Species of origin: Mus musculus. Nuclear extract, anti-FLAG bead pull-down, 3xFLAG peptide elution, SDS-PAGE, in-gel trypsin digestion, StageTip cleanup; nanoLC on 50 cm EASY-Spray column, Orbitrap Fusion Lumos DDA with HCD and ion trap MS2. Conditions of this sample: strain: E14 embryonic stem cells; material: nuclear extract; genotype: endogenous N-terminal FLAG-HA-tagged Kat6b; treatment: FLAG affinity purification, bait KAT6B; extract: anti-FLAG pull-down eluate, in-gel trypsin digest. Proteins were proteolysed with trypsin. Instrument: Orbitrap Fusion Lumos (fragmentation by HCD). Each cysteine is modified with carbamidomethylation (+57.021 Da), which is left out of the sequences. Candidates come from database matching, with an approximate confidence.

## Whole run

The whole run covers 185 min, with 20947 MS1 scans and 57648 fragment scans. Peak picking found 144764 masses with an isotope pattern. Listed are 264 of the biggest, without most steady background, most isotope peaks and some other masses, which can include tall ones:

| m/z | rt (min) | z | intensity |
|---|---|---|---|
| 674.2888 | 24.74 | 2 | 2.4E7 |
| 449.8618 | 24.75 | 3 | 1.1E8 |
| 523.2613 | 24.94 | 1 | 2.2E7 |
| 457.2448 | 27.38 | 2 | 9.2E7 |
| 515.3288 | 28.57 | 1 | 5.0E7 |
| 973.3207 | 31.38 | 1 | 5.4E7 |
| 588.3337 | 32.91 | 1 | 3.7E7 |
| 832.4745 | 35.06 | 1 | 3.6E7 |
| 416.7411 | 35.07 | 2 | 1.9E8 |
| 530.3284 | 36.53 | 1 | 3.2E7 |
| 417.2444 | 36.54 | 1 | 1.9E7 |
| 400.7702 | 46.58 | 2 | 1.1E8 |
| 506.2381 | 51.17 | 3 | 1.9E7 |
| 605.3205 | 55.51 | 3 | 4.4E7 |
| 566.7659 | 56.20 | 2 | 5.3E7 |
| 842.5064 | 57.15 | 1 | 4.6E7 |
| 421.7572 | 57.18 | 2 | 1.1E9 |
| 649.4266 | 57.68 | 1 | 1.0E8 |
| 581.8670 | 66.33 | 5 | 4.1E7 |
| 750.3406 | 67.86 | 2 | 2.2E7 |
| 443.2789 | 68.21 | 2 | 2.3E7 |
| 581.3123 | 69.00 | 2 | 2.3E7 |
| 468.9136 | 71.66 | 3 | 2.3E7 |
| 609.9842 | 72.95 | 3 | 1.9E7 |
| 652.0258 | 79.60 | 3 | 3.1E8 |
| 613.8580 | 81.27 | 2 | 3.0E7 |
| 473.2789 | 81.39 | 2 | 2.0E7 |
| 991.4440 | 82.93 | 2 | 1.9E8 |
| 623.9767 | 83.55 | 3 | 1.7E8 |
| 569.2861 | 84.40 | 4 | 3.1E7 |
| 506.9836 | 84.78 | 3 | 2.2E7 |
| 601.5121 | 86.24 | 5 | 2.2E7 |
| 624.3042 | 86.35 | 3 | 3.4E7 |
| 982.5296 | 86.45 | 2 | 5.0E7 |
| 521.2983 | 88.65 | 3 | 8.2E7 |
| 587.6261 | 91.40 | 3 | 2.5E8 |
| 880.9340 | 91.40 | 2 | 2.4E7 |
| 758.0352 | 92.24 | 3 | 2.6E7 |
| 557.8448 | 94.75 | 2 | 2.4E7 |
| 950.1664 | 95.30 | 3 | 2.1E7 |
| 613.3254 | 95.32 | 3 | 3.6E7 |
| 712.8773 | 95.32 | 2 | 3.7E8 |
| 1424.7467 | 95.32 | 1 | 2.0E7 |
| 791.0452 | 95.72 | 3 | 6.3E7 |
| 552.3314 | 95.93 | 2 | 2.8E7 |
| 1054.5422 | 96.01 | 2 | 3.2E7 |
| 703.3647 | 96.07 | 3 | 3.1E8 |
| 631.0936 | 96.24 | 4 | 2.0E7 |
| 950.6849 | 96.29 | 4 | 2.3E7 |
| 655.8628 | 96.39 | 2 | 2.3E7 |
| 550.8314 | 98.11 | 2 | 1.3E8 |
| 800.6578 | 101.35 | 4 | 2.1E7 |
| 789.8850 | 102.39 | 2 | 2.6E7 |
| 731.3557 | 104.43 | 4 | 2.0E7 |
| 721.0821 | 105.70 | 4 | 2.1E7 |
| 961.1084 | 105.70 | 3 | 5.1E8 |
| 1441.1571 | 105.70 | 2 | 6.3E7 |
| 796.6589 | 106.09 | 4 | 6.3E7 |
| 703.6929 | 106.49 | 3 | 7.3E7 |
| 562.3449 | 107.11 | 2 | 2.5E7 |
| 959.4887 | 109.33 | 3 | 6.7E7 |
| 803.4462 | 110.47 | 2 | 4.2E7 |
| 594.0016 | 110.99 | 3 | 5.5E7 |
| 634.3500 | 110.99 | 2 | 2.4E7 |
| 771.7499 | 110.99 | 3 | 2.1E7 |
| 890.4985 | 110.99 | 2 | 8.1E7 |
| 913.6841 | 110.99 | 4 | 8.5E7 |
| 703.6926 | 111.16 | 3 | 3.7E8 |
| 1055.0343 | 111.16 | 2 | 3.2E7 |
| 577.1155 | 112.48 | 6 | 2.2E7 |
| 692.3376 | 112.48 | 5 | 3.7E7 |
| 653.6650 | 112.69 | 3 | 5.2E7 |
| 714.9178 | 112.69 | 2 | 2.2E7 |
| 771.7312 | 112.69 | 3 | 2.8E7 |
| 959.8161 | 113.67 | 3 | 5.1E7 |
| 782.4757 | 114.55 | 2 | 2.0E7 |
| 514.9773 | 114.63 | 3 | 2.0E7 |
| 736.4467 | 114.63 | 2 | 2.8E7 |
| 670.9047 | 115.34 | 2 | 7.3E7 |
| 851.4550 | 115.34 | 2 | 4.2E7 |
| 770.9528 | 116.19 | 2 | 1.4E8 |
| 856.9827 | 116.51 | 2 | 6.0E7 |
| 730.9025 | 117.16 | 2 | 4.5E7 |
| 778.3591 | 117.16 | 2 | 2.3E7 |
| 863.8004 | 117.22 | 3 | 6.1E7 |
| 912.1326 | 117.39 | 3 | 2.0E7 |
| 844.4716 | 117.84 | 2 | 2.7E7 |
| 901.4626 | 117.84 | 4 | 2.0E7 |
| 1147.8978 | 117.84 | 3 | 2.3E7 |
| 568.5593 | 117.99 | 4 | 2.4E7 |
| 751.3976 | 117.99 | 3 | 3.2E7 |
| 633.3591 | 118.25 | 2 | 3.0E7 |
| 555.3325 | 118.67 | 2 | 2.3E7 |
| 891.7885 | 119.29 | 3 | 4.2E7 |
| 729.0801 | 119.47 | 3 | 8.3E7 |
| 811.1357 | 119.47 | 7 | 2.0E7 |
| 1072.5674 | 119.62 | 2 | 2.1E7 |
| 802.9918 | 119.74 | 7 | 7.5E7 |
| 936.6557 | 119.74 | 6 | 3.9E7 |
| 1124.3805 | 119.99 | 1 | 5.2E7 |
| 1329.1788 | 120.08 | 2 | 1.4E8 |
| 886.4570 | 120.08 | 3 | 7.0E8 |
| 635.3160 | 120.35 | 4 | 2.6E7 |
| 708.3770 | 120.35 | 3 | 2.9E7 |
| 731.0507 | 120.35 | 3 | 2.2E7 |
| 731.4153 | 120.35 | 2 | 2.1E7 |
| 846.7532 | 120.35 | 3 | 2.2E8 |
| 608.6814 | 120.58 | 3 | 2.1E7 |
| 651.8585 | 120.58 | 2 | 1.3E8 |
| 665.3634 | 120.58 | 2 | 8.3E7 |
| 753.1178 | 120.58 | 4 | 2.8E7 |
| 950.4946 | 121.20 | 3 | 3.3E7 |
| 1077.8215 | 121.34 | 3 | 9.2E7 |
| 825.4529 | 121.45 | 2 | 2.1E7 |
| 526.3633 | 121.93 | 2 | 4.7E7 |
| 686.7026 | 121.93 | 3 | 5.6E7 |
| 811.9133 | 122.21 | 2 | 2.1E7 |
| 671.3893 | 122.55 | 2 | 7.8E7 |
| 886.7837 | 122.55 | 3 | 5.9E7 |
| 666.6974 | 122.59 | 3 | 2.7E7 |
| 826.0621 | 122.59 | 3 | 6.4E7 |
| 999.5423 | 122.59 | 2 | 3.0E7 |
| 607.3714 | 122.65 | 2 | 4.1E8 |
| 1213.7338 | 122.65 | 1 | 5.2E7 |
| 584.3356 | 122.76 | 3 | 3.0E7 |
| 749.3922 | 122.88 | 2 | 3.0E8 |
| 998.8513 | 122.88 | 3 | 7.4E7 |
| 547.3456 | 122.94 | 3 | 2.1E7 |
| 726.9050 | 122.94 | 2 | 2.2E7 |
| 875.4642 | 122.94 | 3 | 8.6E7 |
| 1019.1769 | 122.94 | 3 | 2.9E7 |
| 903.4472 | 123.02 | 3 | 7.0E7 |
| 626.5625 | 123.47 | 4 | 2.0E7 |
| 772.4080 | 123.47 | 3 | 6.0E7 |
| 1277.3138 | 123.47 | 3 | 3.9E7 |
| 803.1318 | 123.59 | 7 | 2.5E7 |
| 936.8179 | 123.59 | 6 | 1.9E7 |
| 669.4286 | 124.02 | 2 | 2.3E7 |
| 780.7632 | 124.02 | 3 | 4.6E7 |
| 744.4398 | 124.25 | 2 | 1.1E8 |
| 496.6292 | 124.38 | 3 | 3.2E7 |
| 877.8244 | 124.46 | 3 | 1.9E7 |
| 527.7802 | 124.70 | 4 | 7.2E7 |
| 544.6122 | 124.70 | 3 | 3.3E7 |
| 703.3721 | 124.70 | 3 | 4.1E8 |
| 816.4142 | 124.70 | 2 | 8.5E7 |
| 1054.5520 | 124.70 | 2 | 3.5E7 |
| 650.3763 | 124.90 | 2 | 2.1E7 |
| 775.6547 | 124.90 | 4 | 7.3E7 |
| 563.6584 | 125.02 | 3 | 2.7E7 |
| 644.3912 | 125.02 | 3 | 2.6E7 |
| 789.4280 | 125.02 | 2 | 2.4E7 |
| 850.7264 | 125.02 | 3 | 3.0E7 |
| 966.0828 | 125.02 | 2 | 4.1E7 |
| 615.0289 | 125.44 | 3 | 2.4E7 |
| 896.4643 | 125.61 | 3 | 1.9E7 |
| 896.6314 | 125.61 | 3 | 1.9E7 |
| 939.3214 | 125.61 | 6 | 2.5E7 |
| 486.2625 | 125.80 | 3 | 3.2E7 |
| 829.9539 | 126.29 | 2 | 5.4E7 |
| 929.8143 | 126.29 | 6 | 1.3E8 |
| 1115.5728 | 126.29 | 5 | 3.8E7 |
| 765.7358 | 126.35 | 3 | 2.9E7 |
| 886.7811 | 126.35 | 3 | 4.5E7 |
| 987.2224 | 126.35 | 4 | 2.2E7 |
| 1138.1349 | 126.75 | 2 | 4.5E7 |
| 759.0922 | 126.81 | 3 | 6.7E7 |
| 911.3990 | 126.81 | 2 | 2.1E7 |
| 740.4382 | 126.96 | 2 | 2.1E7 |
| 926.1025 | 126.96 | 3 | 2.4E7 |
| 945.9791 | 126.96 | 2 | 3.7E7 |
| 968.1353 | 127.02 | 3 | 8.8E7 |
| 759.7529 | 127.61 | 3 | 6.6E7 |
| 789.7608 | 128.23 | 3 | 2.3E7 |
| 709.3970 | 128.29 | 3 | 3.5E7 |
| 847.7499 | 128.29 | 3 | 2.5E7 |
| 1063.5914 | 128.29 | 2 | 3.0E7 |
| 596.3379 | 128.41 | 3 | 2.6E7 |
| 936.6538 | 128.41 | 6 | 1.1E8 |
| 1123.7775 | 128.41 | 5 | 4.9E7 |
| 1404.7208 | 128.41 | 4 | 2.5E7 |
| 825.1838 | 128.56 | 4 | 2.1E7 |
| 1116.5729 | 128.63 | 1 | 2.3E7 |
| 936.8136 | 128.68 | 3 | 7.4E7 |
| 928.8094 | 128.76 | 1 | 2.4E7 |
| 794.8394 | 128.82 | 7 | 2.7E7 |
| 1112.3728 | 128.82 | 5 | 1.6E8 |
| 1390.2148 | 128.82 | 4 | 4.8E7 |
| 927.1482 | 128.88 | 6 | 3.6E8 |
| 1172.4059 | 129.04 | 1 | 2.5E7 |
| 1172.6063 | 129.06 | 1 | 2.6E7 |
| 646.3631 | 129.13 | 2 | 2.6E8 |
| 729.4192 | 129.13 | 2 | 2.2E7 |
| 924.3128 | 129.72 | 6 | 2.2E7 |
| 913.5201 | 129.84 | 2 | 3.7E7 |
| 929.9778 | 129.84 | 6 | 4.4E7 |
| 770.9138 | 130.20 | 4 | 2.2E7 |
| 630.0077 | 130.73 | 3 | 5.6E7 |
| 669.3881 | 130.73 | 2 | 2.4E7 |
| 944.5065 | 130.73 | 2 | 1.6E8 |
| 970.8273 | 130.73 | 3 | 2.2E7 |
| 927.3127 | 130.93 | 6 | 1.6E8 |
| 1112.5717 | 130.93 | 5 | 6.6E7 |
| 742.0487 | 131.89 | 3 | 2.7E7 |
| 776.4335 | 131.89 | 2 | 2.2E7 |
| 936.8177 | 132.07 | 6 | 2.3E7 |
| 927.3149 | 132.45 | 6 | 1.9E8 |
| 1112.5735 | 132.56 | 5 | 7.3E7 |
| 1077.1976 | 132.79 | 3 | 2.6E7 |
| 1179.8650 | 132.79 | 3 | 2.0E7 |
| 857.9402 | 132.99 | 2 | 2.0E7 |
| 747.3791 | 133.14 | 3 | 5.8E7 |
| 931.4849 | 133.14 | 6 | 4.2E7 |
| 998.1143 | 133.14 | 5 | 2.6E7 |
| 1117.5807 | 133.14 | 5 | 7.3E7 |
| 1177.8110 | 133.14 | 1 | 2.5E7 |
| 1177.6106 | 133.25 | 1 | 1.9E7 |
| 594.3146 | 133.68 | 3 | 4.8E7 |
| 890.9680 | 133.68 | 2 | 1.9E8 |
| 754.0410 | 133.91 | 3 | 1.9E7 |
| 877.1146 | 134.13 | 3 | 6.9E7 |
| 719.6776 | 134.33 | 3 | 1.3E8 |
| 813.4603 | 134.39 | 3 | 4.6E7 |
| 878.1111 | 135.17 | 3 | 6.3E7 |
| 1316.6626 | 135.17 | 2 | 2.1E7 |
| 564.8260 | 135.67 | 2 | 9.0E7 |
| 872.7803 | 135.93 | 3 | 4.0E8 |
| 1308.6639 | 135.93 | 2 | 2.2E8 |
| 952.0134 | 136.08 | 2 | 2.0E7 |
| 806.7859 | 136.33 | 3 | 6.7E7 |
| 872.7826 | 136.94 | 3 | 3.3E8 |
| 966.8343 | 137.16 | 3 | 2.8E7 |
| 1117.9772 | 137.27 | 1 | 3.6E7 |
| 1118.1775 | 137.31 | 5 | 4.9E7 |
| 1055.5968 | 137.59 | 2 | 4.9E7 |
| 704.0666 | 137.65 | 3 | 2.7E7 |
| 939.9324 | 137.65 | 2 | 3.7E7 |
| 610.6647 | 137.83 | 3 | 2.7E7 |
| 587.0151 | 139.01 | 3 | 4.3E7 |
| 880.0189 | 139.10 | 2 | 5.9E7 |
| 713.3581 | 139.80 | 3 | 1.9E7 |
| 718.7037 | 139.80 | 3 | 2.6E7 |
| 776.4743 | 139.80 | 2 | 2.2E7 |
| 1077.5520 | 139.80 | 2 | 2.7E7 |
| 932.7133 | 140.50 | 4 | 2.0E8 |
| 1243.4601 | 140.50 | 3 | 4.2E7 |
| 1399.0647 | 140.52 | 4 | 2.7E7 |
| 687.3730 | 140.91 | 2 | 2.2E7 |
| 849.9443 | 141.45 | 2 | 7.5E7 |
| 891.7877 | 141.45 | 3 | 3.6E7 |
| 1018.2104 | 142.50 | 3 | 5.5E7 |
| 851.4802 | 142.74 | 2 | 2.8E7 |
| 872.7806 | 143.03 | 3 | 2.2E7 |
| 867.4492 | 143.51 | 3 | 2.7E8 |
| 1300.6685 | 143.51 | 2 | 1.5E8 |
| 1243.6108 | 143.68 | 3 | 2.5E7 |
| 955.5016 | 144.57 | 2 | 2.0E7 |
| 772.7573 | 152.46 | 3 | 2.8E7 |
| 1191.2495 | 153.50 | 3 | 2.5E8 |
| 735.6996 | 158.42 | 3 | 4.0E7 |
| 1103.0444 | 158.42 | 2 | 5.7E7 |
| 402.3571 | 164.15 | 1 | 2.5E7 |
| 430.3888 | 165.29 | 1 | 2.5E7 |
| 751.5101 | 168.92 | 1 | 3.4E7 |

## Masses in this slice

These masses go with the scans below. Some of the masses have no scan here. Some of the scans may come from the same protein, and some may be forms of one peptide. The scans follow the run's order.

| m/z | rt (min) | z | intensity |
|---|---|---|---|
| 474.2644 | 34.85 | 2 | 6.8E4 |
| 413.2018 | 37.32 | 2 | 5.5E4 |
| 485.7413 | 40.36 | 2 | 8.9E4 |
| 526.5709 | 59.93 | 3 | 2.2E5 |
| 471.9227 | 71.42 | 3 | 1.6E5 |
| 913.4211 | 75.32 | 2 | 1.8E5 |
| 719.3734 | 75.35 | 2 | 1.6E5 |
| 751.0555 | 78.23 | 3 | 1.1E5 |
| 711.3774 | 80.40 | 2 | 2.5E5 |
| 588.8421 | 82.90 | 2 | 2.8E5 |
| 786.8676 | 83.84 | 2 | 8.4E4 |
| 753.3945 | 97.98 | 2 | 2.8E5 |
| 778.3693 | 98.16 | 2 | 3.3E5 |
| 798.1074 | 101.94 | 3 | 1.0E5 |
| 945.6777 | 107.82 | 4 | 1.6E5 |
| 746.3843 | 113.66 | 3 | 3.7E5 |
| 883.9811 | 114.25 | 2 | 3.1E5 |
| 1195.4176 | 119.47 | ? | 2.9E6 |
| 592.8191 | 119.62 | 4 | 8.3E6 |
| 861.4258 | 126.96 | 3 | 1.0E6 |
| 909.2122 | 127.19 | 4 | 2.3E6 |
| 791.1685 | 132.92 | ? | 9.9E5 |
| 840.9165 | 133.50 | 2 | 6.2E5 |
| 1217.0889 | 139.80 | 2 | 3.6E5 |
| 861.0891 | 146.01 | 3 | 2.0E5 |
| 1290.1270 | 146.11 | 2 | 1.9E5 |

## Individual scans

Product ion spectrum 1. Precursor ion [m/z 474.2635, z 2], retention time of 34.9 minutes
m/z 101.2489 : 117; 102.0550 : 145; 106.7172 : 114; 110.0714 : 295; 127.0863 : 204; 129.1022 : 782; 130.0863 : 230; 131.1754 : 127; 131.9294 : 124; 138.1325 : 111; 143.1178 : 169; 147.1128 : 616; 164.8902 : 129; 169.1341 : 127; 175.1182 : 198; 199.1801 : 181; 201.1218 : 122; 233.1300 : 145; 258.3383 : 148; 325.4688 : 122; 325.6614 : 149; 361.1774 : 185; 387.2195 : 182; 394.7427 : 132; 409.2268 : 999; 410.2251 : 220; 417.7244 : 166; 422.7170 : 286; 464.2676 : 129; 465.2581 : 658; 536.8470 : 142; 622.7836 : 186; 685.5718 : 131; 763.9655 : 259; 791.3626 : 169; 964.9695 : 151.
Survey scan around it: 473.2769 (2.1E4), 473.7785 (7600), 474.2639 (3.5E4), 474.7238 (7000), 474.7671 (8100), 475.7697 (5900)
Identified fragments: nothing assigned
Top candidate: no reliable match

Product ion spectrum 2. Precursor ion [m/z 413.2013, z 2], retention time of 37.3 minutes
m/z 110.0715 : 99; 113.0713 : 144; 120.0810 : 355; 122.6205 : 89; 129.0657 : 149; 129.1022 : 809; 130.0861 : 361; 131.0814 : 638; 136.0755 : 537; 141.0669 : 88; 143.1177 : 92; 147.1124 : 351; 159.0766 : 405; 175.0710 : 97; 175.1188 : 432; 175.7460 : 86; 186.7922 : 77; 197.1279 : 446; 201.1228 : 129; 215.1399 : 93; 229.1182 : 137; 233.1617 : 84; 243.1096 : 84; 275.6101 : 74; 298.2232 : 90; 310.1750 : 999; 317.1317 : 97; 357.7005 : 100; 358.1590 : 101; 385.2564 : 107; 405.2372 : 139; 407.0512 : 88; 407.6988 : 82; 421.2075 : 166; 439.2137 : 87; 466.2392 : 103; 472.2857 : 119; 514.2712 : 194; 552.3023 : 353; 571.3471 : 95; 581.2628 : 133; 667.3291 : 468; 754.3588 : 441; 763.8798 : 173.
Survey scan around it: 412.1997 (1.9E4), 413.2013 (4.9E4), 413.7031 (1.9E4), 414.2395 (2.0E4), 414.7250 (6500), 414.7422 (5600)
Identified fragments: 147.11 y1 +K, 310.18 y2 +Y, 439.21 y3 +E, 552.30 y4 +L, 667.33 y5 +D, 754.36 y6 +S, 159.08 b2 +AS, 129.10 y1-H2O, 130.09 y1-NH3, 421.21 y3-H2O, 141.07 b2-H2O, 131.08 a2, 201.12 int. DL-CO, 229.12 int. DL, 358.16 int. DLE, 136.08 immonium Y
Top candidate: ASDLEYK (confident, 99%)

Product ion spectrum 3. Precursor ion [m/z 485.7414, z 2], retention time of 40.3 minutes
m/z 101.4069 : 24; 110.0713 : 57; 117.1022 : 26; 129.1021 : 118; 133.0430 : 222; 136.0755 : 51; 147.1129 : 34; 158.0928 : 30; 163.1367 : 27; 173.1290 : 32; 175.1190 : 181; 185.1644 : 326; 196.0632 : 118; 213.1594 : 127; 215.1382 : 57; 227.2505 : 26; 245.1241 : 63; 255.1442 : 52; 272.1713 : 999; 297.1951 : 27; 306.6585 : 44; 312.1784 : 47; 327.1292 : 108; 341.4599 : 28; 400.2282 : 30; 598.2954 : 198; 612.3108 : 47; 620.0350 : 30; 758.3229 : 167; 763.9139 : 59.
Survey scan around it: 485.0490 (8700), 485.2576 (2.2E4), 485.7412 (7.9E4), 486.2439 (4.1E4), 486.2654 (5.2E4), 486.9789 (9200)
Identified fragments: 175.12 y1 +R, 272.17 y2 +P, 598.30 y5 +PND, 758.32 y6 +C, 213.16 b2 +IV, 158.09 y1-NH3, 255.14 y2-NH3, 185.16 a2, 327.13 int. PND, 133.04 immonium C(cam)
Top candidate: IVCPNDPR (confident, 99%)

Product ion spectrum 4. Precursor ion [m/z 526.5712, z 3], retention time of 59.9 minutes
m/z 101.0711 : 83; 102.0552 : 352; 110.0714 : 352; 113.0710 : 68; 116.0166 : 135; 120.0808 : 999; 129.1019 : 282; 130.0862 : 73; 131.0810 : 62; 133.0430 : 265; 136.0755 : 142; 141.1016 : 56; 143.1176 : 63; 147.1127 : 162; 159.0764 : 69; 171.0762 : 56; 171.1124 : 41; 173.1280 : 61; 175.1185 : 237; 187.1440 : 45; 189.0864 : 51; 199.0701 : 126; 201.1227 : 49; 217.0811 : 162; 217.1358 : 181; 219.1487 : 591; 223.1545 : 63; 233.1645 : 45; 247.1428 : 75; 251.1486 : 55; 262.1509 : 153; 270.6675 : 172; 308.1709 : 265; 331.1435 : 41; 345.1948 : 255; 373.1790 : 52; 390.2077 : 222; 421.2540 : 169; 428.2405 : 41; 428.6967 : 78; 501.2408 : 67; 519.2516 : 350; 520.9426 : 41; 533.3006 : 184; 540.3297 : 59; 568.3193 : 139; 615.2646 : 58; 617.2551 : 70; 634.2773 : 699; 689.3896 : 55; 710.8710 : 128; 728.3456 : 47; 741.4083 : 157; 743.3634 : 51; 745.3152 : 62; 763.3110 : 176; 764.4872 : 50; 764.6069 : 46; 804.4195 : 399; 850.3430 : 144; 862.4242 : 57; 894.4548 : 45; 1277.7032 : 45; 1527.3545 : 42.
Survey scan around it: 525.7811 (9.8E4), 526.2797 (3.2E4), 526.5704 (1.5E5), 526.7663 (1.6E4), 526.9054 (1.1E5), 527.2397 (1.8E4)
Identified fragments: 175.12 y1 +R, 262.15 y2 +S, 390.21 y3 +Q, 519.25 y4 +E, 634.28 y5 +D, 763.31 y6 +E, 850.34 y7 +S, 171.11 b2 +GL, 308.17 b3 +H, 421.25 b4 +I, 568.32 b5 +F, 728.35 b6 +C, 373.18 y3-NH3, 501.24 y4-H2O, 617.26 y5-NH3, 745.32 y6-H2O, 143.12 a2, 540.33 a5, 189.09 int. SE-CO, 199.07 int. SE-H2O, 217.08 int. SE, 223.15 int. LH-CO, 251.15 int. LH, 101.07 immonium Q, 102.06 immonium E, 110.07 immonium H, 120.08 immonium F, 133.04 immonium C(cam)
Top candidate: GLHIFCSEDEQSR (confident, 99%)

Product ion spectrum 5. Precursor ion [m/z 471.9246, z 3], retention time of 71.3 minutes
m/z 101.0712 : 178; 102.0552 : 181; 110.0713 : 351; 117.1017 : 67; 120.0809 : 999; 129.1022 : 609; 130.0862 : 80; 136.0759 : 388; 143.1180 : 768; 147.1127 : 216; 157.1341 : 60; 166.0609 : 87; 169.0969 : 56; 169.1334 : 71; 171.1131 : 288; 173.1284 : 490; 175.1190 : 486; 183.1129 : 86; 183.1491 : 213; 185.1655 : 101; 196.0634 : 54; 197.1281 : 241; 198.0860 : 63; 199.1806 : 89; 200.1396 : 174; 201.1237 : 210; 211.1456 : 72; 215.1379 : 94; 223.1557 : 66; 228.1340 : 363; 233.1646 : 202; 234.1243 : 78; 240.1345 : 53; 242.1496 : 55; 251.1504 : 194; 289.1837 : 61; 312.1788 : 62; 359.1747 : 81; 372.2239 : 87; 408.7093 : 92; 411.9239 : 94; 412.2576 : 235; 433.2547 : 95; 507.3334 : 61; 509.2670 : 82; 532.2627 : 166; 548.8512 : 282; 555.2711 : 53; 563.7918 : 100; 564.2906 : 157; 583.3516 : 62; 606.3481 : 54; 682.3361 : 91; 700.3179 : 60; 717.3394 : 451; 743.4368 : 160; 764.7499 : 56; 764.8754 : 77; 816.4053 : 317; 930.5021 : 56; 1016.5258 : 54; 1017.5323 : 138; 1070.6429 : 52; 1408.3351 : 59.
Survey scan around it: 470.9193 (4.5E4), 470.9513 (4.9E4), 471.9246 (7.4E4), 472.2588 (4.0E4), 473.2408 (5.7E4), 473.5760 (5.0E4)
Identified fragments: 175.12 y1 +R, 312.18 y2 +H, 532.26 y4 +GY, 717.34 y6 +GQ, 359.17 y6++, 816.41 y7 +V, 408.71 y7++, 1016.53 y9 +SI, 171.11 b2 +GI, 700.32 y6-NH3, 563.79 y10-H2O++, 143.12 a2, 101.07 immonium Q, 110.07 immonium H, 136.08 immonium Y
Top candidate: GIVQSIVGQGYHR (confident, 99%)

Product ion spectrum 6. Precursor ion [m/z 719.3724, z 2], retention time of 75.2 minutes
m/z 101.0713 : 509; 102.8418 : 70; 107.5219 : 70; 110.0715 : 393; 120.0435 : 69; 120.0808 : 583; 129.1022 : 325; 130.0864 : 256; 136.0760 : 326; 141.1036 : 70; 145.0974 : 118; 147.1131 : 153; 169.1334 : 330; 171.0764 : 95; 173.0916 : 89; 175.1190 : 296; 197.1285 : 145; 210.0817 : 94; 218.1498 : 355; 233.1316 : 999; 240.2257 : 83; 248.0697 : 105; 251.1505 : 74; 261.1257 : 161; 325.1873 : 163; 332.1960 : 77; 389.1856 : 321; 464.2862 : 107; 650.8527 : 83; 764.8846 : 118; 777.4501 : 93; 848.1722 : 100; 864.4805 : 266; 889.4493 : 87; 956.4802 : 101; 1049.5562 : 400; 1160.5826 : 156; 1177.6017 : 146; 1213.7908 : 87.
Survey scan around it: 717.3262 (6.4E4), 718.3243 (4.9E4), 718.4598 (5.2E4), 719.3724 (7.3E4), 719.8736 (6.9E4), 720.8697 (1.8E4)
Identified fragments: 147.11 y1 +K, 218.15 y2 +A, 464.29 y4 +FV, 777.45 y7 +AEL, 864.48 y8 +S, 1049.56 y10 +GQ, 261.13 b2 +M[Oxidation]L, 389.19 b3 +Q, 129.10 y1-H2O, 130.09 y1-NH3, 1160.58 y11-NH3, 197.13 b2-CH4SO, 325.19 b3-CH4SO, 233.13 a2, 101.07 immonium Q, 120.08 immonium F
Top candidate: M[Oxidation]LQGQSAELFVAK (confident, 99%)

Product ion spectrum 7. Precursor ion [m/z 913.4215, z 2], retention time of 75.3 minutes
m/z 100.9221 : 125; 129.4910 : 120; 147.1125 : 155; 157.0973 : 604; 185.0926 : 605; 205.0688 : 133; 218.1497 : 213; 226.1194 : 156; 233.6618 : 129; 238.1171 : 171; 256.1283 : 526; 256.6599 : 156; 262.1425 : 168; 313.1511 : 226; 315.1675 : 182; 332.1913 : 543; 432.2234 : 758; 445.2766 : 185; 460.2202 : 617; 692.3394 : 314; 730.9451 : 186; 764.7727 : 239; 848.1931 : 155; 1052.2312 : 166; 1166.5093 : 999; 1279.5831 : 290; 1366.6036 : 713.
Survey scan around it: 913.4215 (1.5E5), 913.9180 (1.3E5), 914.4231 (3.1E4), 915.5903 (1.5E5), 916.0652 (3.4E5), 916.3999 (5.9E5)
Identified fragments: 147.11 y1 +K, 218.15 y2 +A, 332.19 y3 +N, 445.28 y4 +I, 692.34 y6 +SC, 1166.51 y11, 1279.58 y12 +L, 185.09 b2 +SP, 256.13 b3 +A, 313.15 b4 +G, 460.22 b5 +F, 315.17 y3-NH3, 238.12 b3-H2O, 157.10 a2, 432.22 a5, 226.12 int. PAG
Top candidate: SPAGFSLSDSNASCINAK (confident, 99%)

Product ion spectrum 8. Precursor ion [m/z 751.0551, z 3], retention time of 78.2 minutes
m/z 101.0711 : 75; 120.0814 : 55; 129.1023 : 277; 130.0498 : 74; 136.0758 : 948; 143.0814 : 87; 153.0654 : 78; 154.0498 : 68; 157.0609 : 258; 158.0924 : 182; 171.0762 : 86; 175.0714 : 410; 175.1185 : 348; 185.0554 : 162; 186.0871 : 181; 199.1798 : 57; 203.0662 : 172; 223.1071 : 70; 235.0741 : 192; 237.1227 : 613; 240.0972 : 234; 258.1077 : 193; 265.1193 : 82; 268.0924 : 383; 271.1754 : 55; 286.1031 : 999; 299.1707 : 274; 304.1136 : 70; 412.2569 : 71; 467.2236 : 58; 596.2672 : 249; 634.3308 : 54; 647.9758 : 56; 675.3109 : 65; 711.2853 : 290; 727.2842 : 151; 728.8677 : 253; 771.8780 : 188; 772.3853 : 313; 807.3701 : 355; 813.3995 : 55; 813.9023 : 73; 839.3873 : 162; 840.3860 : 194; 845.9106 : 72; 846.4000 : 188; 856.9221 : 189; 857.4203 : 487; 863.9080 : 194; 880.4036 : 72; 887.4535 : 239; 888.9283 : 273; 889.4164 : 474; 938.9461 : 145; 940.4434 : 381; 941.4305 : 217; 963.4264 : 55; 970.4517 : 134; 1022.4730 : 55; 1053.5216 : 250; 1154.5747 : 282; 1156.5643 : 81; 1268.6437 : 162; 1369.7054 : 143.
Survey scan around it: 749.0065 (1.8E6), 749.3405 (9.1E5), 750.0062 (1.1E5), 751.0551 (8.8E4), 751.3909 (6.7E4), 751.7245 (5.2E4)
Identified fragments: 887.45 y8, 807.37 y14++, 863.91 y15++ +L, 186.09 b2 +NA, 299.17 b3 +L, 412.26 b4 +L, 129.10 y1-H2O, 772.39 y7-H2O, 158.09 a2, 271.18 a3, 101.07 immonium Q
Top candidate: NALLLLPEEQQDPKQENGSK (probable, 90%)

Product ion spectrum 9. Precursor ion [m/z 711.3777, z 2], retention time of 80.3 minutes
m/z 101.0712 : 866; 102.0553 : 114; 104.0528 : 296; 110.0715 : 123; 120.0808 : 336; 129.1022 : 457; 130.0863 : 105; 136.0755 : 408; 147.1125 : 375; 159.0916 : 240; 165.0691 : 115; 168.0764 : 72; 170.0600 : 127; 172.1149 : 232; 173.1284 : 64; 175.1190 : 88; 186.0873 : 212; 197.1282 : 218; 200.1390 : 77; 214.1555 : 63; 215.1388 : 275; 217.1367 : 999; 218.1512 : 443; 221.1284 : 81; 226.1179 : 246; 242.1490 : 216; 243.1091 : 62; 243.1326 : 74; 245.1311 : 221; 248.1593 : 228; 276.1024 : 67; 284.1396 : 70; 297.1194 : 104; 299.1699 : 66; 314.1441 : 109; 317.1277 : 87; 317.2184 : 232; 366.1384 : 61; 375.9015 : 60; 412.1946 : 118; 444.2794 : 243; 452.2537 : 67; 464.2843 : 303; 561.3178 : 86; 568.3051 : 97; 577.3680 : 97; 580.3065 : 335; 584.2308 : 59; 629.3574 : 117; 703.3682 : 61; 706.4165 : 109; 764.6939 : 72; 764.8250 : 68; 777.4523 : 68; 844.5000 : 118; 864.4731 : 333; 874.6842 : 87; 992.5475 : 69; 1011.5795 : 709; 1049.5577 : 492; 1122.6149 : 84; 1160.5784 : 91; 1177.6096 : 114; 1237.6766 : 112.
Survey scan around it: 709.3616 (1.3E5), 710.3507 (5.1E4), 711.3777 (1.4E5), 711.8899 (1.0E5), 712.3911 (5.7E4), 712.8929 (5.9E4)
Relative to scan 6, this peptide measures about 15.99 Da lighter. The peaks in common include scan 6's y1, y2, y4, y7, y8 and y10. Shifted by that mass: scan 6's b2 to 245.13.
Identified fragments: 147.11 y1 +K, 218.15 y2 +A, 317.22 y3 +V, 464.28 y4 +F, 577.37 y5 +L, 706.42 y6 +E, 777.45 y7 +A, 864.47 y8 +S, 992.55 y9 +Q, 1049.56 y10 +G, 1177.61 y11 +Q, 245.13 b2 +ML, 129.10 y1-H2O, 130.09 y1-NH3, 200.14 y2-H2O, 1160.58 y11-NH3, 580.31 y11-H2O++, 412.19 b4-H2O, 217.14 a2, 186.09 int. QG, 214.16 int. LQ-CO, 215.14 int. EL-CO, 242.15 int. LQ, 243.13 int. EL, 299.17 int. LQG, 314.14 int. QGQ, 101.07 immonium Q, 102.06 immonium E, 104.05 immonium M, 120.08 immonium F
Top candidate: MLQGQSAELFVAK (confident, 99%)

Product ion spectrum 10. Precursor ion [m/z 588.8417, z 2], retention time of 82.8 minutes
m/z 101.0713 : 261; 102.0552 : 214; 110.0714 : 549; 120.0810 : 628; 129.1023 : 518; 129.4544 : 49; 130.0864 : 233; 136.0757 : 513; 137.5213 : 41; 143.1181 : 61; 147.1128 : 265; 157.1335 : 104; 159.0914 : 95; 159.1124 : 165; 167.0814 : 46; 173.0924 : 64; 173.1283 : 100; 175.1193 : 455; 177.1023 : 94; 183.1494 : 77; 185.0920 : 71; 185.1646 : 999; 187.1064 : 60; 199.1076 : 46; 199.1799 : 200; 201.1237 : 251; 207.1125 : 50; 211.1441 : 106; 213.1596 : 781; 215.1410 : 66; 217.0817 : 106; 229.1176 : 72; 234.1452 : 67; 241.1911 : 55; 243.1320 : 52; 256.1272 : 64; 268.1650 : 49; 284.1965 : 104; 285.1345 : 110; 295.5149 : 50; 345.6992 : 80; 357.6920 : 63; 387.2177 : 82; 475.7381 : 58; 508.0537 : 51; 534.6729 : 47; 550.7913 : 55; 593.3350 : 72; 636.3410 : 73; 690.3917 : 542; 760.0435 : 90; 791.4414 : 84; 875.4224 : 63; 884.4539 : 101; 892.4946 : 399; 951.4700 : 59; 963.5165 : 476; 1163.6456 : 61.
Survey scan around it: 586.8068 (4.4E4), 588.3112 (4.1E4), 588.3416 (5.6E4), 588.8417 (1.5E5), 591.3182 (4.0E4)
Identified fragments: 175.12 y1 +R, 593.34 y5, 690.39 y6 +P, 345.70 y6++, 791.44 y7 +T, 892.49 y8 +T, 963.52 y9 +A, 213.16 b2 +VL, 284.20 b3 +A, 387.22 y7-H2O++, 185.16 a2, 167.08 int. PS-H2O, 173.09 int. AT, 185.09 int. PS, 199.11 int. TP, 256.13 int. PSA, 120.08 immonium F
Top candidate: VLATTPSAIFR selected as M+1 (confident, 99%)

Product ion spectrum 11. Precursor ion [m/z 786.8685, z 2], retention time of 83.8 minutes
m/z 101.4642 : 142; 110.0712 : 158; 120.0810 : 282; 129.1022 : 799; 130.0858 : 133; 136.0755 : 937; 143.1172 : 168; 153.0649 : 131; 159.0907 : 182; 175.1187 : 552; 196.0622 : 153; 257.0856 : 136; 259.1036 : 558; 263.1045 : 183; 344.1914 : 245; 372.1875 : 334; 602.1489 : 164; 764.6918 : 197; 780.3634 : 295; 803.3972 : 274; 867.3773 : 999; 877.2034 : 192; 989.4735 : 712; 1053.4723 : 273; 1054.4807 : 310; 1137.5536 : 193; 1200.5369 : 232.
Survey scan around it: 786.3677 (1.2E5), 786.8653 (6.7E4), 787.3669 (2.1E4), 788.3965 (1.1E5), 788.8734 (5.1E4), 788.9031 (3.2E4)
Identified fragments: 175.12 y1 +R, 780.36 y8, 1053.47 y10 +WS, 1200.54 y11 +F, 259.10 b3 +GSN, 372.19 b4 +L, 803.40 y9-CH4SO, 989.47 y10-CH4SO, 344.19 a4, 120.08 immonium F, 159.09 immonium W, 1054.48 y10 isotope
Top candidate: GSNLFWSGM[Oxidation]GGSISR selected as M+1 (likely, 80%); else something unlisted (unlikely, 20%)

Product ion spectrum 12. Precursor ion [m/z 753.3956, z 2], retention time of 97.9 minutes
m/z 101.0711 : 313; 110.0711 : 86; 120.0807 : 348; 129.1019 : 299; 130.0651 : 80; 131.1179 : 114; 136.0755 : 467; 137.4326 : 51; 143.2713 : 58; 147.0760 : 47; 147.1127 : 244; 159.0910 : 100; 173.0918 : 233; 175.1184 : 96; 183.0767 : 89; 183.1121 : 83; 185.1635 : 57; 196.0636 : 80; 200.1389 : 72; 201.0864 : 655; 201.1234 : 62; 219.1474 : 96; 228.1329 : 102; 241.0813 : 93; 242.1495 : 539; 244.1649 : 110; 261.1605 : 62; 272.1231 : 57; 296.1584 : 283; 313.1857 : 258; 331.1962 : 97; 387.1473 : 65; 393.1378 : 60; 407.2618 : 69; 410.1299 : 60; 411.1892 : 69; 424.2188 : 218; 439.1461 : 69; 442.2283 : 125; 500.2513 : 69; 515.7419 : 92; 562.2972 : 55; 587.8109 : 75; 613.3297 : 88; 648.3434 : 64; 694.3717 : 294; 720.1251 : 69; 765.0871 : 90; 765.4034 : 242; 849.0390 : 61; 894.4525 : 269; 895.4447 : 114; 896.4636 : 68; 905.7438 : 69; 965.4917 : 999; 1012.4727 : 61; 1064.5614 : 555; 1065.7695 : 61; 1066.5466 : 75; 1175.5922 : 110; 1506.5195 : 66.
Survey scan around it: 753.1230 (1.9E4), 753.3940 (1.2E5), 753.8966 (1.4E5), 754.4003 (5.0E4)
Identified fragments: 147.11 y1 +K, 407.26 y3 +LF, 694.37 y6 +GTE, 765.40 y7 +A, 894.45 y8 +E, 965.49 y9 +A, 1064.56 y10 +V, 201.09 b2 +EA, 442.23 b4 +LQ, 129.10 y1-H2O, 1175.59 y11-NH3, 587.81 y11-H2O++, 183.08 b2-H2O, 296.16 b3-H2O, 424.22 b4-H2O, 173.09 a2, 200.14 int. QV-CO, 228.13 int. QV, 242.15 int. LQ, 261.16 int. LF, 272.12 int. AEA, 313.19 int. ALQ, 101.07 immonium Q, 120.08 immonium F
Top candidate: EALQVAEAGTELFK (confident, 99%)

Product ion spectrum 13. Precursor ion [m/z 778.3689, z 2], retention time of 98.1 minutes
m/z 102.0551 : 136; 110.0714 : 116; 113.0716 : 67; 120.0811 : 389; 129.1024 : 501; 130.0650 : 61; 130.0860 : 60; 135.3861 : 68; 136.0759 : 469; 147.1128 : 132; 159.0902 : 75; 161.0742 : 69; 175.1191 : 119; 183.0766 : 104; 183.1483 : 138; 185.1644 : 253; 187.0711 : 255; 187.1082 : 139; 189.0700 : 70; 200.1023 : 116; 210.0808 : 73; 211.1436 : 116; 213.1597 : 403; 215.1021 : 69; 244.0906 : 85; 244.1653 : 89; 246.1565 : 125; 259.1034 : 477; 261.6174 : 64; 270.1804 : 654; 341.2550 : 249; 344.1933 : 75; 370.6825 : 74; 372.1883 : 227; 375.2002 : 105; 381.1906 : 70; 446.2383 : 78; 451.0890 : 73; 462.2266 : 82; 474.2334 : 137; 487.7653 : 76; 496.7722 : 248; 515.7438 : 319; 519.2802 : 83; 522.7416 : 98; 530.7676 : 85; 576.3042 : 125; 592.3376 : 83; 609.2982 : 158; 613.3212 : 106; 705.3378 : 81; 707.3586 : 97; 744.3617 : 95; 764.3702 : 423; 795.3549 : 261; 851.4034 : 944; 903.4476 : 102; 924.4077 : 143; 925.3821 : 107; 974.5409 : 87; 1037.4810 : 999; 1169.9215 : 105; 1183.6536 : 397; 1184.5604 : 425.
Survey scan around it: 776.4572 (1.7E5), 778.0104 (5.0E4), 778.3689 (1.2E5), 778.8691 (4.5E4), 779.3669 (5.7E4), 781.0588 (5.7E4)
Identified fragments: 175.12 y1 +R, 576.30 y6, 707.36 y7 +M, 764.37 y8 +G, 851.40 y9 +S, 1037.48 y10 +W, 1184.56 y11 +F, 259.10 b3 +GSN, 372.19 b4 +L, 705.34 b6 +FW, 344.19 a4, 375.20 int. NLF, 120.08 immonium F, 159.09 immonium W
Top candidate: GSNLFWSGMGGSISR (confident, 99%)

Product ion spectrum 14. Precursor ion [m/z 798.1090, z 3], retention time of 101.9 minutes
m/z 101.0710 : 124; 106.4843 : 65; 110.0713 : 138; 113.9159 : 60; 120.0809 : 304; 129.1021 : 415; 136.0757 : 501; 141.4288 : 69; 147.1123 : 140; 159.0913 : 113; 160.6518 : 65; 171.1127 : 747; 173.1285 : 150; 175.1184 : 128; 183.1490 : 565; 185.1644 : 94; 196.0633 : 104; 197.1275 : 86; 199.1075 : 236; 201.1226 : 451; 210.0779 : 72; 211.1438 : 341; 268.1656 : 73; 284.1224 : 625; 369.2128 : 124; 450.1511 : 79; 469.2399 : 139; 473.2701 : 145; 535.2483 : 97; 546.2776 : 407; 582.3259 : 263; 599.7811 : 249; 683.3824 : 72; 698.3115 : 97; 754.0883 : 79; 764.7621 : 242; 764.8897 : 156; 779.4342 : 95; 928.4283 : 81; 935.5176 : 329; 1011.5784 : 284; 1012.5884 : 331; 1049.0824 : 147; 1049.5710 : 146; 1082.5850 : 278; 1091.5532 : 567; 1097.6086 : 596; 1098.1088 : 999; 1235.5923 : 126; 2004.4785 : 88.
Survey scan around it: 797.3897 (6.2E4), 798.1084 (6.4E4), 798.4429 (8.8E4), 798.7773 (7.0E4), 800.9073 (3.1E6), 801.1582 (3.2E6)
Identified fragments: 175.12 y1 +R, 779.43 y6, 935.52 y8 +GV, 1082.59 y9 +F, 1049.08 y18++, 1097.61 y19++ +P, 199.11 b2 +TP, 171.11 a2, 268.17 a3, 101.07 immonium Q, 120.08 immonium F, 136.08 immonium Y, 1098.11 y19++ isotope
Top candidate: TPPPRPPLPTQQFGVSLQYLR (probable, 90%)

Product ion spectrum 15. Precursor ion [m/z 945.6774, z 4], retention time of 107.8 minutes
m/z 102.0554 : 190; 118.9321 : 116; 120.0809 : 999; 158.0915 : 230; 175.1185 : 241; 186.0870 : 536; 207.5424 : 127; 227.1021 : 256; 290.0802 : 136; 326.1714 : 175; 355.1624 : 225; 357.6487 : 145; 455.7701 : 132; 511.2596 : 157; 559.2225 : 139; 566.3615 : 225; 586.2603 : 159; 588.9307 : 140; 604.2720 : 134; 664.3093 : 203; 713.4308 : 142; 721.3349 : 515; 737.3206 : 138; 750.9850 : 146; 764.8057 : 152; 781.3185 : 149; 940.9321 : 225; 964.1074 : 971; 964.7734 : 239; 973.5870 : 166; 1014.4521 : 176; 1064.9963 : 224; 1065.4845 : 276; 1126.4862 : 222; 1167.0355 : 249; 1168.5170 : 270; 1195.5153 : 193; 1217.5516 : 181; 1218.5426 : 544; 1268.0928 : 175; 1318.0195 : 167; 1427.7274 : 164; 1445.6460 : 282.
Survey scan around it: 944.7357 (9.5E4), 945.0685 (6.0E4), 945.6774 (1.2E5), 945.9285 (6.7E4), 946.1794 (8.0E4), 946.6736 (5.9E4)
Identified fragments: 175.12 y1 +R, 940.93 y16++, 1014.45 y17++ +F, 1065.00 y18++ +T, 1167.04 y20++ +GF, 1217.55 y21++ +T, 1268.09 y22++ +T, 186.09 b2 +NA, 1445.65 b13, 511.26 b5-H2O, 158.09 a2, 355.16 int. PEQ, 102.06 immonium E, 120.08 immonium F
Top candidate: NAETLACEPEQTTGFTFSFFDSATKDEKDATYR selected as M+2 (probable, 85%); else something unlisted (unlikely, 15%)

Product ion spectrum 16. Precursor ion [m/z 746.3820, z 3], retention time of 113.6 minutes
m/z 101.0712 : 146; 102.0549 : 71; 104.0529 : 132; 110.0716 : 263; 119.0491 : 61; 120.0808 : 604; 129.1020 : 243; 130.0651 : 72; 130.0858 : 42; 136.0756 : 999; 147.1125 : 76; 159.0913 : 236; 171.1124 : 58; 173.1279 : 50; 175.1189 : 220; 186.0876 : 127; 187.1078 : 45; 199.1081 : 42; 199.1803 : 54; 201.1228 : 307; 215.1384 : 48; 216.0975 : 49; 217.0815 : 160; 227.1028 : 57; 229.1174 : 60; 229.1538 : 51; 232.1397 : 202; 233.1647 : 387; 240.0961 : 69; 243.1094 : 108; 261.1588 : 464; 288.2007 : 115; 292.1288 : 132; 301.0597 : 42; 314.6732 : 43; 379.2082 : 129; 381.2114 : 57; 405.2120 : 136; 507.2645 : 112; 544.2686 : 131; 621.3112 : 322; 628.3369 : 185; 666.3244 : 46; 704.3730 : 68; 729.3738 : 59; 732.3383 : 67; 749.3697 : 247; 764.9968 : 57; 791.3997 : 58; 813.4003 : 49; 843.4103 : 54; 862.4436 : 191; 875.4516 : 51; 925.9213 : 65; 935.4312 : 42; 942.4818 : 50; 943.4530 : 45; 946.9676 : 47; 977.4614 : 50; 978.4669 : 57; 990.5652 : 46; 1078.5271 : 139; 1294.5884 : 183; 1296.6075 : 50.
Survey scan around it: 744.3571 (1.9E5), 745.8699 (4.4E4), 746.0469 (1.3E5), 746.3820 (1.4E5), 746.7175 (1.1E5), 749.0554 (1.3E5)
Identified fragments: 175.12 y1 +R, 232.14 y2 +G, 379.21 y3 +F, 507.26 y4 +Q, 621.31 y5 +N, 749.37 y6 +Q, 862.44 y7 +L, 977.46 y8 +D, 1078.53 y9 +T, 1294.59 y11 +SE, 261.16 b2 +LF, 732.34 y6-NH3, 233.16 a2, 243.11 int. GQG, 101.07 immonium Q, 102.05 immonium E, 120.08 immonium F, 978.47 y8 isotope
Top candidate: LFVGGLGQGISETDLQNQFGR selected as M+1 (confident, 98%)

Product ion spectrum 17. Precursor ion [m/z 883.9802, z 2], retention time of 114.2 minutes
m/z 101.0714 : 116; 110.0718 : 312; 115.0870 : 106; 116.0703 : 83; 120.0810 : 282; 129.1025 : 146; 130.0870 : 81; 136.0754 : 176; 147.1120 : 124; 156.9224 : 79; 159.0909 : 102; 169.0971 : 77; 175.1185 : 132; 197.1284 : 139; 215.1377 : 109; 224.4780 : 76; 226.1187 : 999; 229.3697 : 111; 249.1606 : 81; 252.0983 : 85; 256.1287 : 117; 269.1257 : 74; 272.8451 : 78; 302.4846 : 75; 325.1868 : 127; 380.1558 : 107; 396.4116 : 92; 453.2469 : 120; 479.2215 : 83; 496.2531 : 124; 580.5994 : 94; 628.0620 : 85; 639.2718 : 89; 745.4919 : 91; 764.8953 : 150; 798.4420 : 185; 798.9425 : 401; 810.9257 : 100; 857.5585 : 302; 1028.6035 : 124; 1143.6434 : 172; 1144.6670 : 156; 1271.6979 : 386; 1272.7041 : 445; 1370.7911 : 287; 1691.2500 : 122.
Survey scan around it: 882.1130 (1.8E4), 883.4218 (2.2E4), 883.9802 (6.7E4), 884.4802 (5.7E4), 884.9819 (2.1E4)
Identified fragments: 175.12 y1 +R, 857.56 y7, 1143.64 y10 +DGN, 1271.70 y11 +Q, 1370.79 y12 +V, 798.44 y14++ +PQ, 269.13 b3 +GNP, 496.25 b5 +QV, 252.10 b3-NH3, 380.16 b4-NH3, 479.22 b5-NH3, 325.19 int. PQV, 453.25 int. PQVQ, 101.07 immonium Q, 120.08 immonium F, 1272.70 y11 isotope
Top candidate: GNPQVQDGNPVILLFR (probable, 90%)

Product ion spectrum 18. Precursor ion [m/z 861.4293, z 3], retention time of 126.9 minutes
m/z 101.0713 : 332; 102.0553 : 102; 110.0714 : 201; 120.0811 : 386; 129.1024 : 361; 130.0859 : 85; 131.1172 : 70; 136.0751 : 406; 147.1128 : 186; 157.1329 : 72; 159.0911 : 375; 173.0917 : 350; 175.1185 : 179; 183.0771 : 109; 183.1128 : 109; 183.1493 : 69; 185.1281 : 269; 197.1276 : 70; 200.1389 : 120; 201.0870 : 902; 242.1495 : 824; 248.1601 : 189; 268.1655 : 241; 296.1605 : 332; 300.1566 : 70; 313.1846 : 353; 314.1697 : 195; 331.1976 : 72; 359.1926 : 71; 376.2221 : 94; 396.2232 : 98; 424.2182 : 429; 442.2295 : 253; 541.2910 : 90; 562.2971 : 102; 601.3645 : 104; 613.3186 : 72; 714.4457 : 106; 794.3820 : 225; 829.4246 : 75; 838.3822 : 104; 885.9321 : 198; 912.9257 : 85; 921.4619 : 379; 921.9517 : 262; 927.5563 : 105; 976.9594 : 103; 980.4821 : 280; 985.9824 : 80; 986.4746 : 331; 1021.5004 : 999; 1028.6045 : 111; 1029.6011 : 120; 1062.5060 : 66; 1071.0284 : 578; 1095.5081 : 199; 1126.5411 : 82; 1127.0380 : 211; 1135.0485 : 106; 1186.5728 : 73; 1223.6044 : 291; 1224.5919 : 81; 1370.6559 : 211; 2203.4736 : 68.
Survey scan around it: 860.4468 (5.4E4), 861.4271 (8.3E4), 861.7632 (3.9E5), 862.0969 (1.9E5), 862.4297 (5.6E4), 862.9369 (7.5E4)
Relative to scan 12, this peptide measures about 1076.49 Da heavier. Recurring here: scan 12's b2, b4 and y1.
Identified fragments: 147.11 y1 +K, 248.16 y2 +T, 376.22 y3 +Q, 562.30 y4 +W, 794.38 y6 +TM, 980.48 y8 +SV, 1095.51 y9 +D, 1223.60 y10 +K, 1370.66 y11 +F, 885.93 y15++, 921.46 y16++ +A, 985.98 y17++ +E, 1021.50 y18++ +A, 1071.03 y19++ +V, 1135.05 y20++ +Q, 201.09 b2 +EA, 314.17 b3 +L, 442.23 b4 +Q, 541.29 b5 +V, 129.10 y1-H2O, 130.09 y1-NH3, 359.19 y3-NH3, 976.96 y17-H2O++, 1062.51 y19-NH3++, 1126.54 y20-NH3++, 183.08 b2-H2O, 296.16 b3-H2O, 424.22 b4-H2O, 102.06 a1, 173.09 a2, 157.13 int. AL-CO, 185.13 int. AL, 242.15 int. LQ, 300.16 int. VAE, 313.18 int. ALQ, 101.07 immonium Q, 120.08 immonium F, 159.09 immonium W, 1127.04 y20-NH3++ isotope
Top candidate: EALQVAEAGTELFKDSVTMWQTK (confident, 99%)

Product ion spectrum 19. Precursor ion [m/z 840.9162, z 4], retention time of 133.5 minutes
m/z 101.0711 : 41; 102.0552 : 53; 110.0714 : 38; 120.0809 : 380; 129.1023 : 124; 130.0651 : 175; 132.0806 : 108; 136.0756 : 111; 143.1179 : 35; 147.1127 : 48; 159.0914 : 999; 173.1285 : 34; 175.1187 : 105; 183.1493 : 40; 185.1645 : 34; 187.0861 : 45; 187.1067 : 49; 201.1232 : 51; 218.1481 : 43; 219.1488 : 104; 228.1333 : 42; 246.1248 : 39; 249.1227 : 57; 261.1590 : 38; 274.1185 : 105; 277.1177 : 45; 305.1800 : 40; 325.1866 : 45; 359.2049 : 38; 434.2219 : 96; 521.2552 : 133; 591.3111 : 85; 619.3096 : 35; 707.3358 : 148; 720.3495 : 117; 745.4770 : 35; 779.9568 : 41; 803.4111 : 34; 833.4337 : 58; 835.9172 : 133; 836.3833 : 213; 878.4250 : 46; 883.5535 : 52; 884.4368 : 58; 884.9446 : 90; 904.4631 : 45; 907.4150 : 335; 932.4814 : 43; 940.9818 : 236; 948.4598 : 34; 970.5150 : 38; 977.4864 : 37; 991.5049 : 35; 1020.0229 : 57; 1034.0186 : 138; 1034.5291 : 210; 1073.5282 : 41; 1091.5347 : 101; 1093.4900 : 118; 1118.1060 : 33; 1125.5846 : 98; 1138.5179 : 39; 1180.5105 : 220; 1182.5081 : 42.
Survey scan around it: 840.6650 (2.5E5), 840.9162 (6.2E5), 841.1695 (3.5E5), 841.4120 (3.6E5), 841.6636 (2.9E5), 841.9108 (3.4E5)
Identified fragments: 147.11 y1 +K, 218.15 y2 +A, 305.18 y3 +S, 434.22 y4 +E, 521.26 y5 +S, 707.34 y6 +W, 836.38 y7 +E, 907.42 y8 +A, 1093.49 y9 +W, 1180.51 y10 +S, 277.12 b2 +FE, 1073.53 b9, 835.92 b14++, 884.44 b15++ +P, 940.98 b16++ +L, 1034.02 b17++ +W, 129.10 y1-H2O, 201.12 y2-NH3, 932.48 b16-NH3++, 1125.58 b19-NH3++, 249.12 a2, 228.13 int. QV, 246.12 int. CL-CO, 274.12 int. CL, 325.19 int. PQV, 101.07 immonium Q, 102.06 immonium E, 110.07 immonium H, 120.08 immonium F, 159.09 immonium W, 884.94 b15++ isotope, 1034.53 b17++ isotope
Top candidate: FEEAFAHLKPQVCLPLWISWAEWSESAK selected as M+1 (confident, 99%)

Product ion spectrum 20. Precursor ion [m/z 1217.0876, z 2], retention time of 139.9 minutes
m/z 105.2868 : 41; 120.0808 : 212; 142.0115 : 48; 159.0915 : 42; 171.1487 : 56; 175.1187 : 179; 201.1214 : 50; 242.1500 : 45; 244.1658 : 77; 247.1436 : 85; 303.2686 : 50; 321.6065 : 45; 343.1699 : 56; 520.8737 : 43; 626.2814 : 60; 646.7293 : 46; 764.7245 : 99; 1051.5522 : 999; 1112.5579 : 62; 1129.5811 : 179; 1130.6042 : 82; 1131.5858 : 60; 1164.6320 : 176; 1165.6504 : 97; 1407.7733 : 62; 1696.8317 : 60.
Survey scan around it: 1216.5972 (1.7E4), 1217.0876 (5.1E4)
Identified fragments: nothing assigned
Top candidate: none found

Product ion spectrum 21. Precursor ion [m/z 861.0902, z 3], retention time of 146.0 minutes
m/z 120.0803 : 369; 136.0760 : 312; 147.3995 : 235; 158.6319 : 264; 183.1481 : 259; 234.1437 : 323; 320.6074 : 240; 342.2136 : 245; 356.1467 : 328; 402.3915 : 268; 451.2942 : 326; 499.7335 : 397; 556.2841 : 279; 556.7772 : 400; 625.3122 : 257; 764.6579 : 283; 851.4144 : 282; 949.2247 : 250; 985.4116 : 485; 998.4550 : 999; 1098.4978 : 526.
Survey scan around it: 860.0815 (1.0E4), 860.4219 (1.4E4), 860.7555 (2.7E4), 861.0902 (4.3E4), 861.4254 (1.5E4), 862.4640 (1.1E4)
Identified fragments: 234.14 y2 +SK, 985.41 y8, 1098.50 y9 +L, 998.46 b8, 625.31 b5-H2O, 851.41 b7-H2O, 356.15 int. PEE, 136.08 immonium Y
Top candidate: QQCILPEEIVASLLEDENTYSK selected as M+2 (possible, 60%); else something unlisted (possible, 40%)

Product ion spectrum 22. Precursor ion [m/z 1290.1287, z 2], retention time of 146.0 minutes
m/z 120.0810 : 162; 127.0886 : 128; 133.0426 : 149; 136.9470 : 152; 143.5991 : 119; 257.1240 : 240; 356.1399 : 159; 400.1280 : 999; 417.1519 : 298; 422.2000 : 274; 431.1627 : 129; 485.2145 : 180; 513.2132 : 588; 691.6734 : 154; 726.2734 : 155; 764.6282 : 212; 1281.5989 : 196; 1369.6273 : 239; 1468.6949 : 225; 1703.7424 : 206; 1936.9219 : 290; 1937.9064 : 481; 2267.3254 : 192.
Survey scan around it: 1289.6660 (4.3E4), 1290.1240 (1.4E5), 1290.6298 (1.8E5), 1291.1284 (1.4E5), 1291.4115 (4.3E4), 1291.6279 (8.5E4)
Identified fragments: 1369.63 y12, 1468.69 y13 +V, 1936.92 y17, 257.12 b2 +QQ, 417.15 b3 +C, 400.13 b3-NH3, 513.21 b4-NH3, 1281.60 prec-NH3++, 356.14 int. PEE, 133.04 immonium C(cam)
Top candidate: QQCILPEEIVASLLEDENTYSK (possible, 60%); else something unlisted (possible, 40%)

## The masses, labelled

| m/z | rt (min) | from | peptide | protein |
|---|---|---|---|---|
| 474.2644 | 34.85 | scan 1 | unknown | - |
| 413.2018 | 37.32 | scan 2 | ASDLEYK | Utp6 |
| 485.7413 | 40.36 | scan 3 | IVCPNDPR | Nol8 |
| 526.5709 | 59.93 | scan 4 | GLHIFCSEDEQSR | Grb7 |
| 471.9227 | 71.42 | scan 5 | GIVQSIVGQGYHR | Cnot10 |
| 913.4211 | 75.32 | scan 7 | SPAGFSLSDSNASCINAK | Nol8 |
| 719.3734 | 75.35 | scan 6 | M[Oxidation]LQGQSAELFVAK | Utp6 |
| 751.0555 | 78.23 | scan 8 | NALLLLPEEQQDPKQENGSK | Cnot10 |
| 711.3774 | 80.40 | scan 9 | MLQGQSAELFVAK | Utp6 |
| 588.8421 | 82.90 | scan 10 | VLATTPSAIFR selected as M+1 | a variant or close relative of Aaas |
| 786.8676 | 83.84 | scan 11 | GSNLFWSGM[Oxidation]GGSISR selected as M+1 (uncertain) | Nol8, if the peptide is right |
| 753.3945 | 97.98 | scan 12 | EALQVAEAGTELFK | Utp6 |
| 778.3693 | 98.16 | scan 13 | GSNLFWSGMGGSISR | Nol8 |
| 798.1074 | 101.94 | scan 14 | TPPPRPPLPTQQFGVSLQYLR | Arhgap8 |
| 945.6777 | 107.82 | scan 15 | NAETLACEPEQTTGFTFSFFDSATKDEKDATYR selected as M+2 | Nol8 |
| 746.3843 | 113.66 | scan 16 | LFVGGLGQGISETDLQNQFGR selected as M+1 | Nol8 |
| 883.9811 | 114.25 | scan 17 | GNPQVQDGNPVILLFR | Aaas |
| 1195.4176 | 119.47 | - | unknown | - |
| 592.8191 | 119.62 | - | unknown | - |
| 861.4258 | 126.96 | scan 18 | EALQVAEAGTELFKDSVTMWQTK | Utp6 |
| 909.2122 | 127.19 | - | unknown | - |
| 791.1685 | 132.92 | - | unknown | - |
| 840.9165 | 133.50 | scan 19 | FEEAFAHLKPQVCLPLWISWAEWSESAK selected as M+1 | Utp6 |
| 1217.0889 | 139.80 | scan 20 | unknown | - |
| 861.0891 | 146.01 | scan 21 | QQCILPEEIVASLLEDENTYSK selected as M+2 (uncertain) | Nol8, if the peptide is right |
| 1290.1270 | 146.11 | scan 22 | QQCILPEEIVASLLEDENTYSK (uncertain) | Nol8, if the peptide is right |

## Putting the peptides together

- Scans 2, 6, 9, 12, 18 and 19: 5 peptides of U3 small nucleolar RNA-associated protein 6 homolog (Utp6, Q8VCY6). These scans cover residues 37-43, 388-410, 426-453 and 577-589 of its 597 residues.
- Scans 3, 7, 13, 15 and 16: 5 peptides of Nucleolar protein 8 (Nol8, Q3UHX0). These scans cover residues 10-30, 716-733, 1011-1043, 1052-1059 and 1105-1119 of its 1147 residues. Scans 11, 21 and 22 may belong here too.
- Scans 5 and 8: 2 peptides of CCR4-NOT transcription complex subunit 10 (Cnot10, Q8BH15). These scans cover residues 419-431 and 467-486 of its 744 residues.
- Scans 10 and 17: 2 peptides of Aladin (Aaas, P58742) or of its close relatives.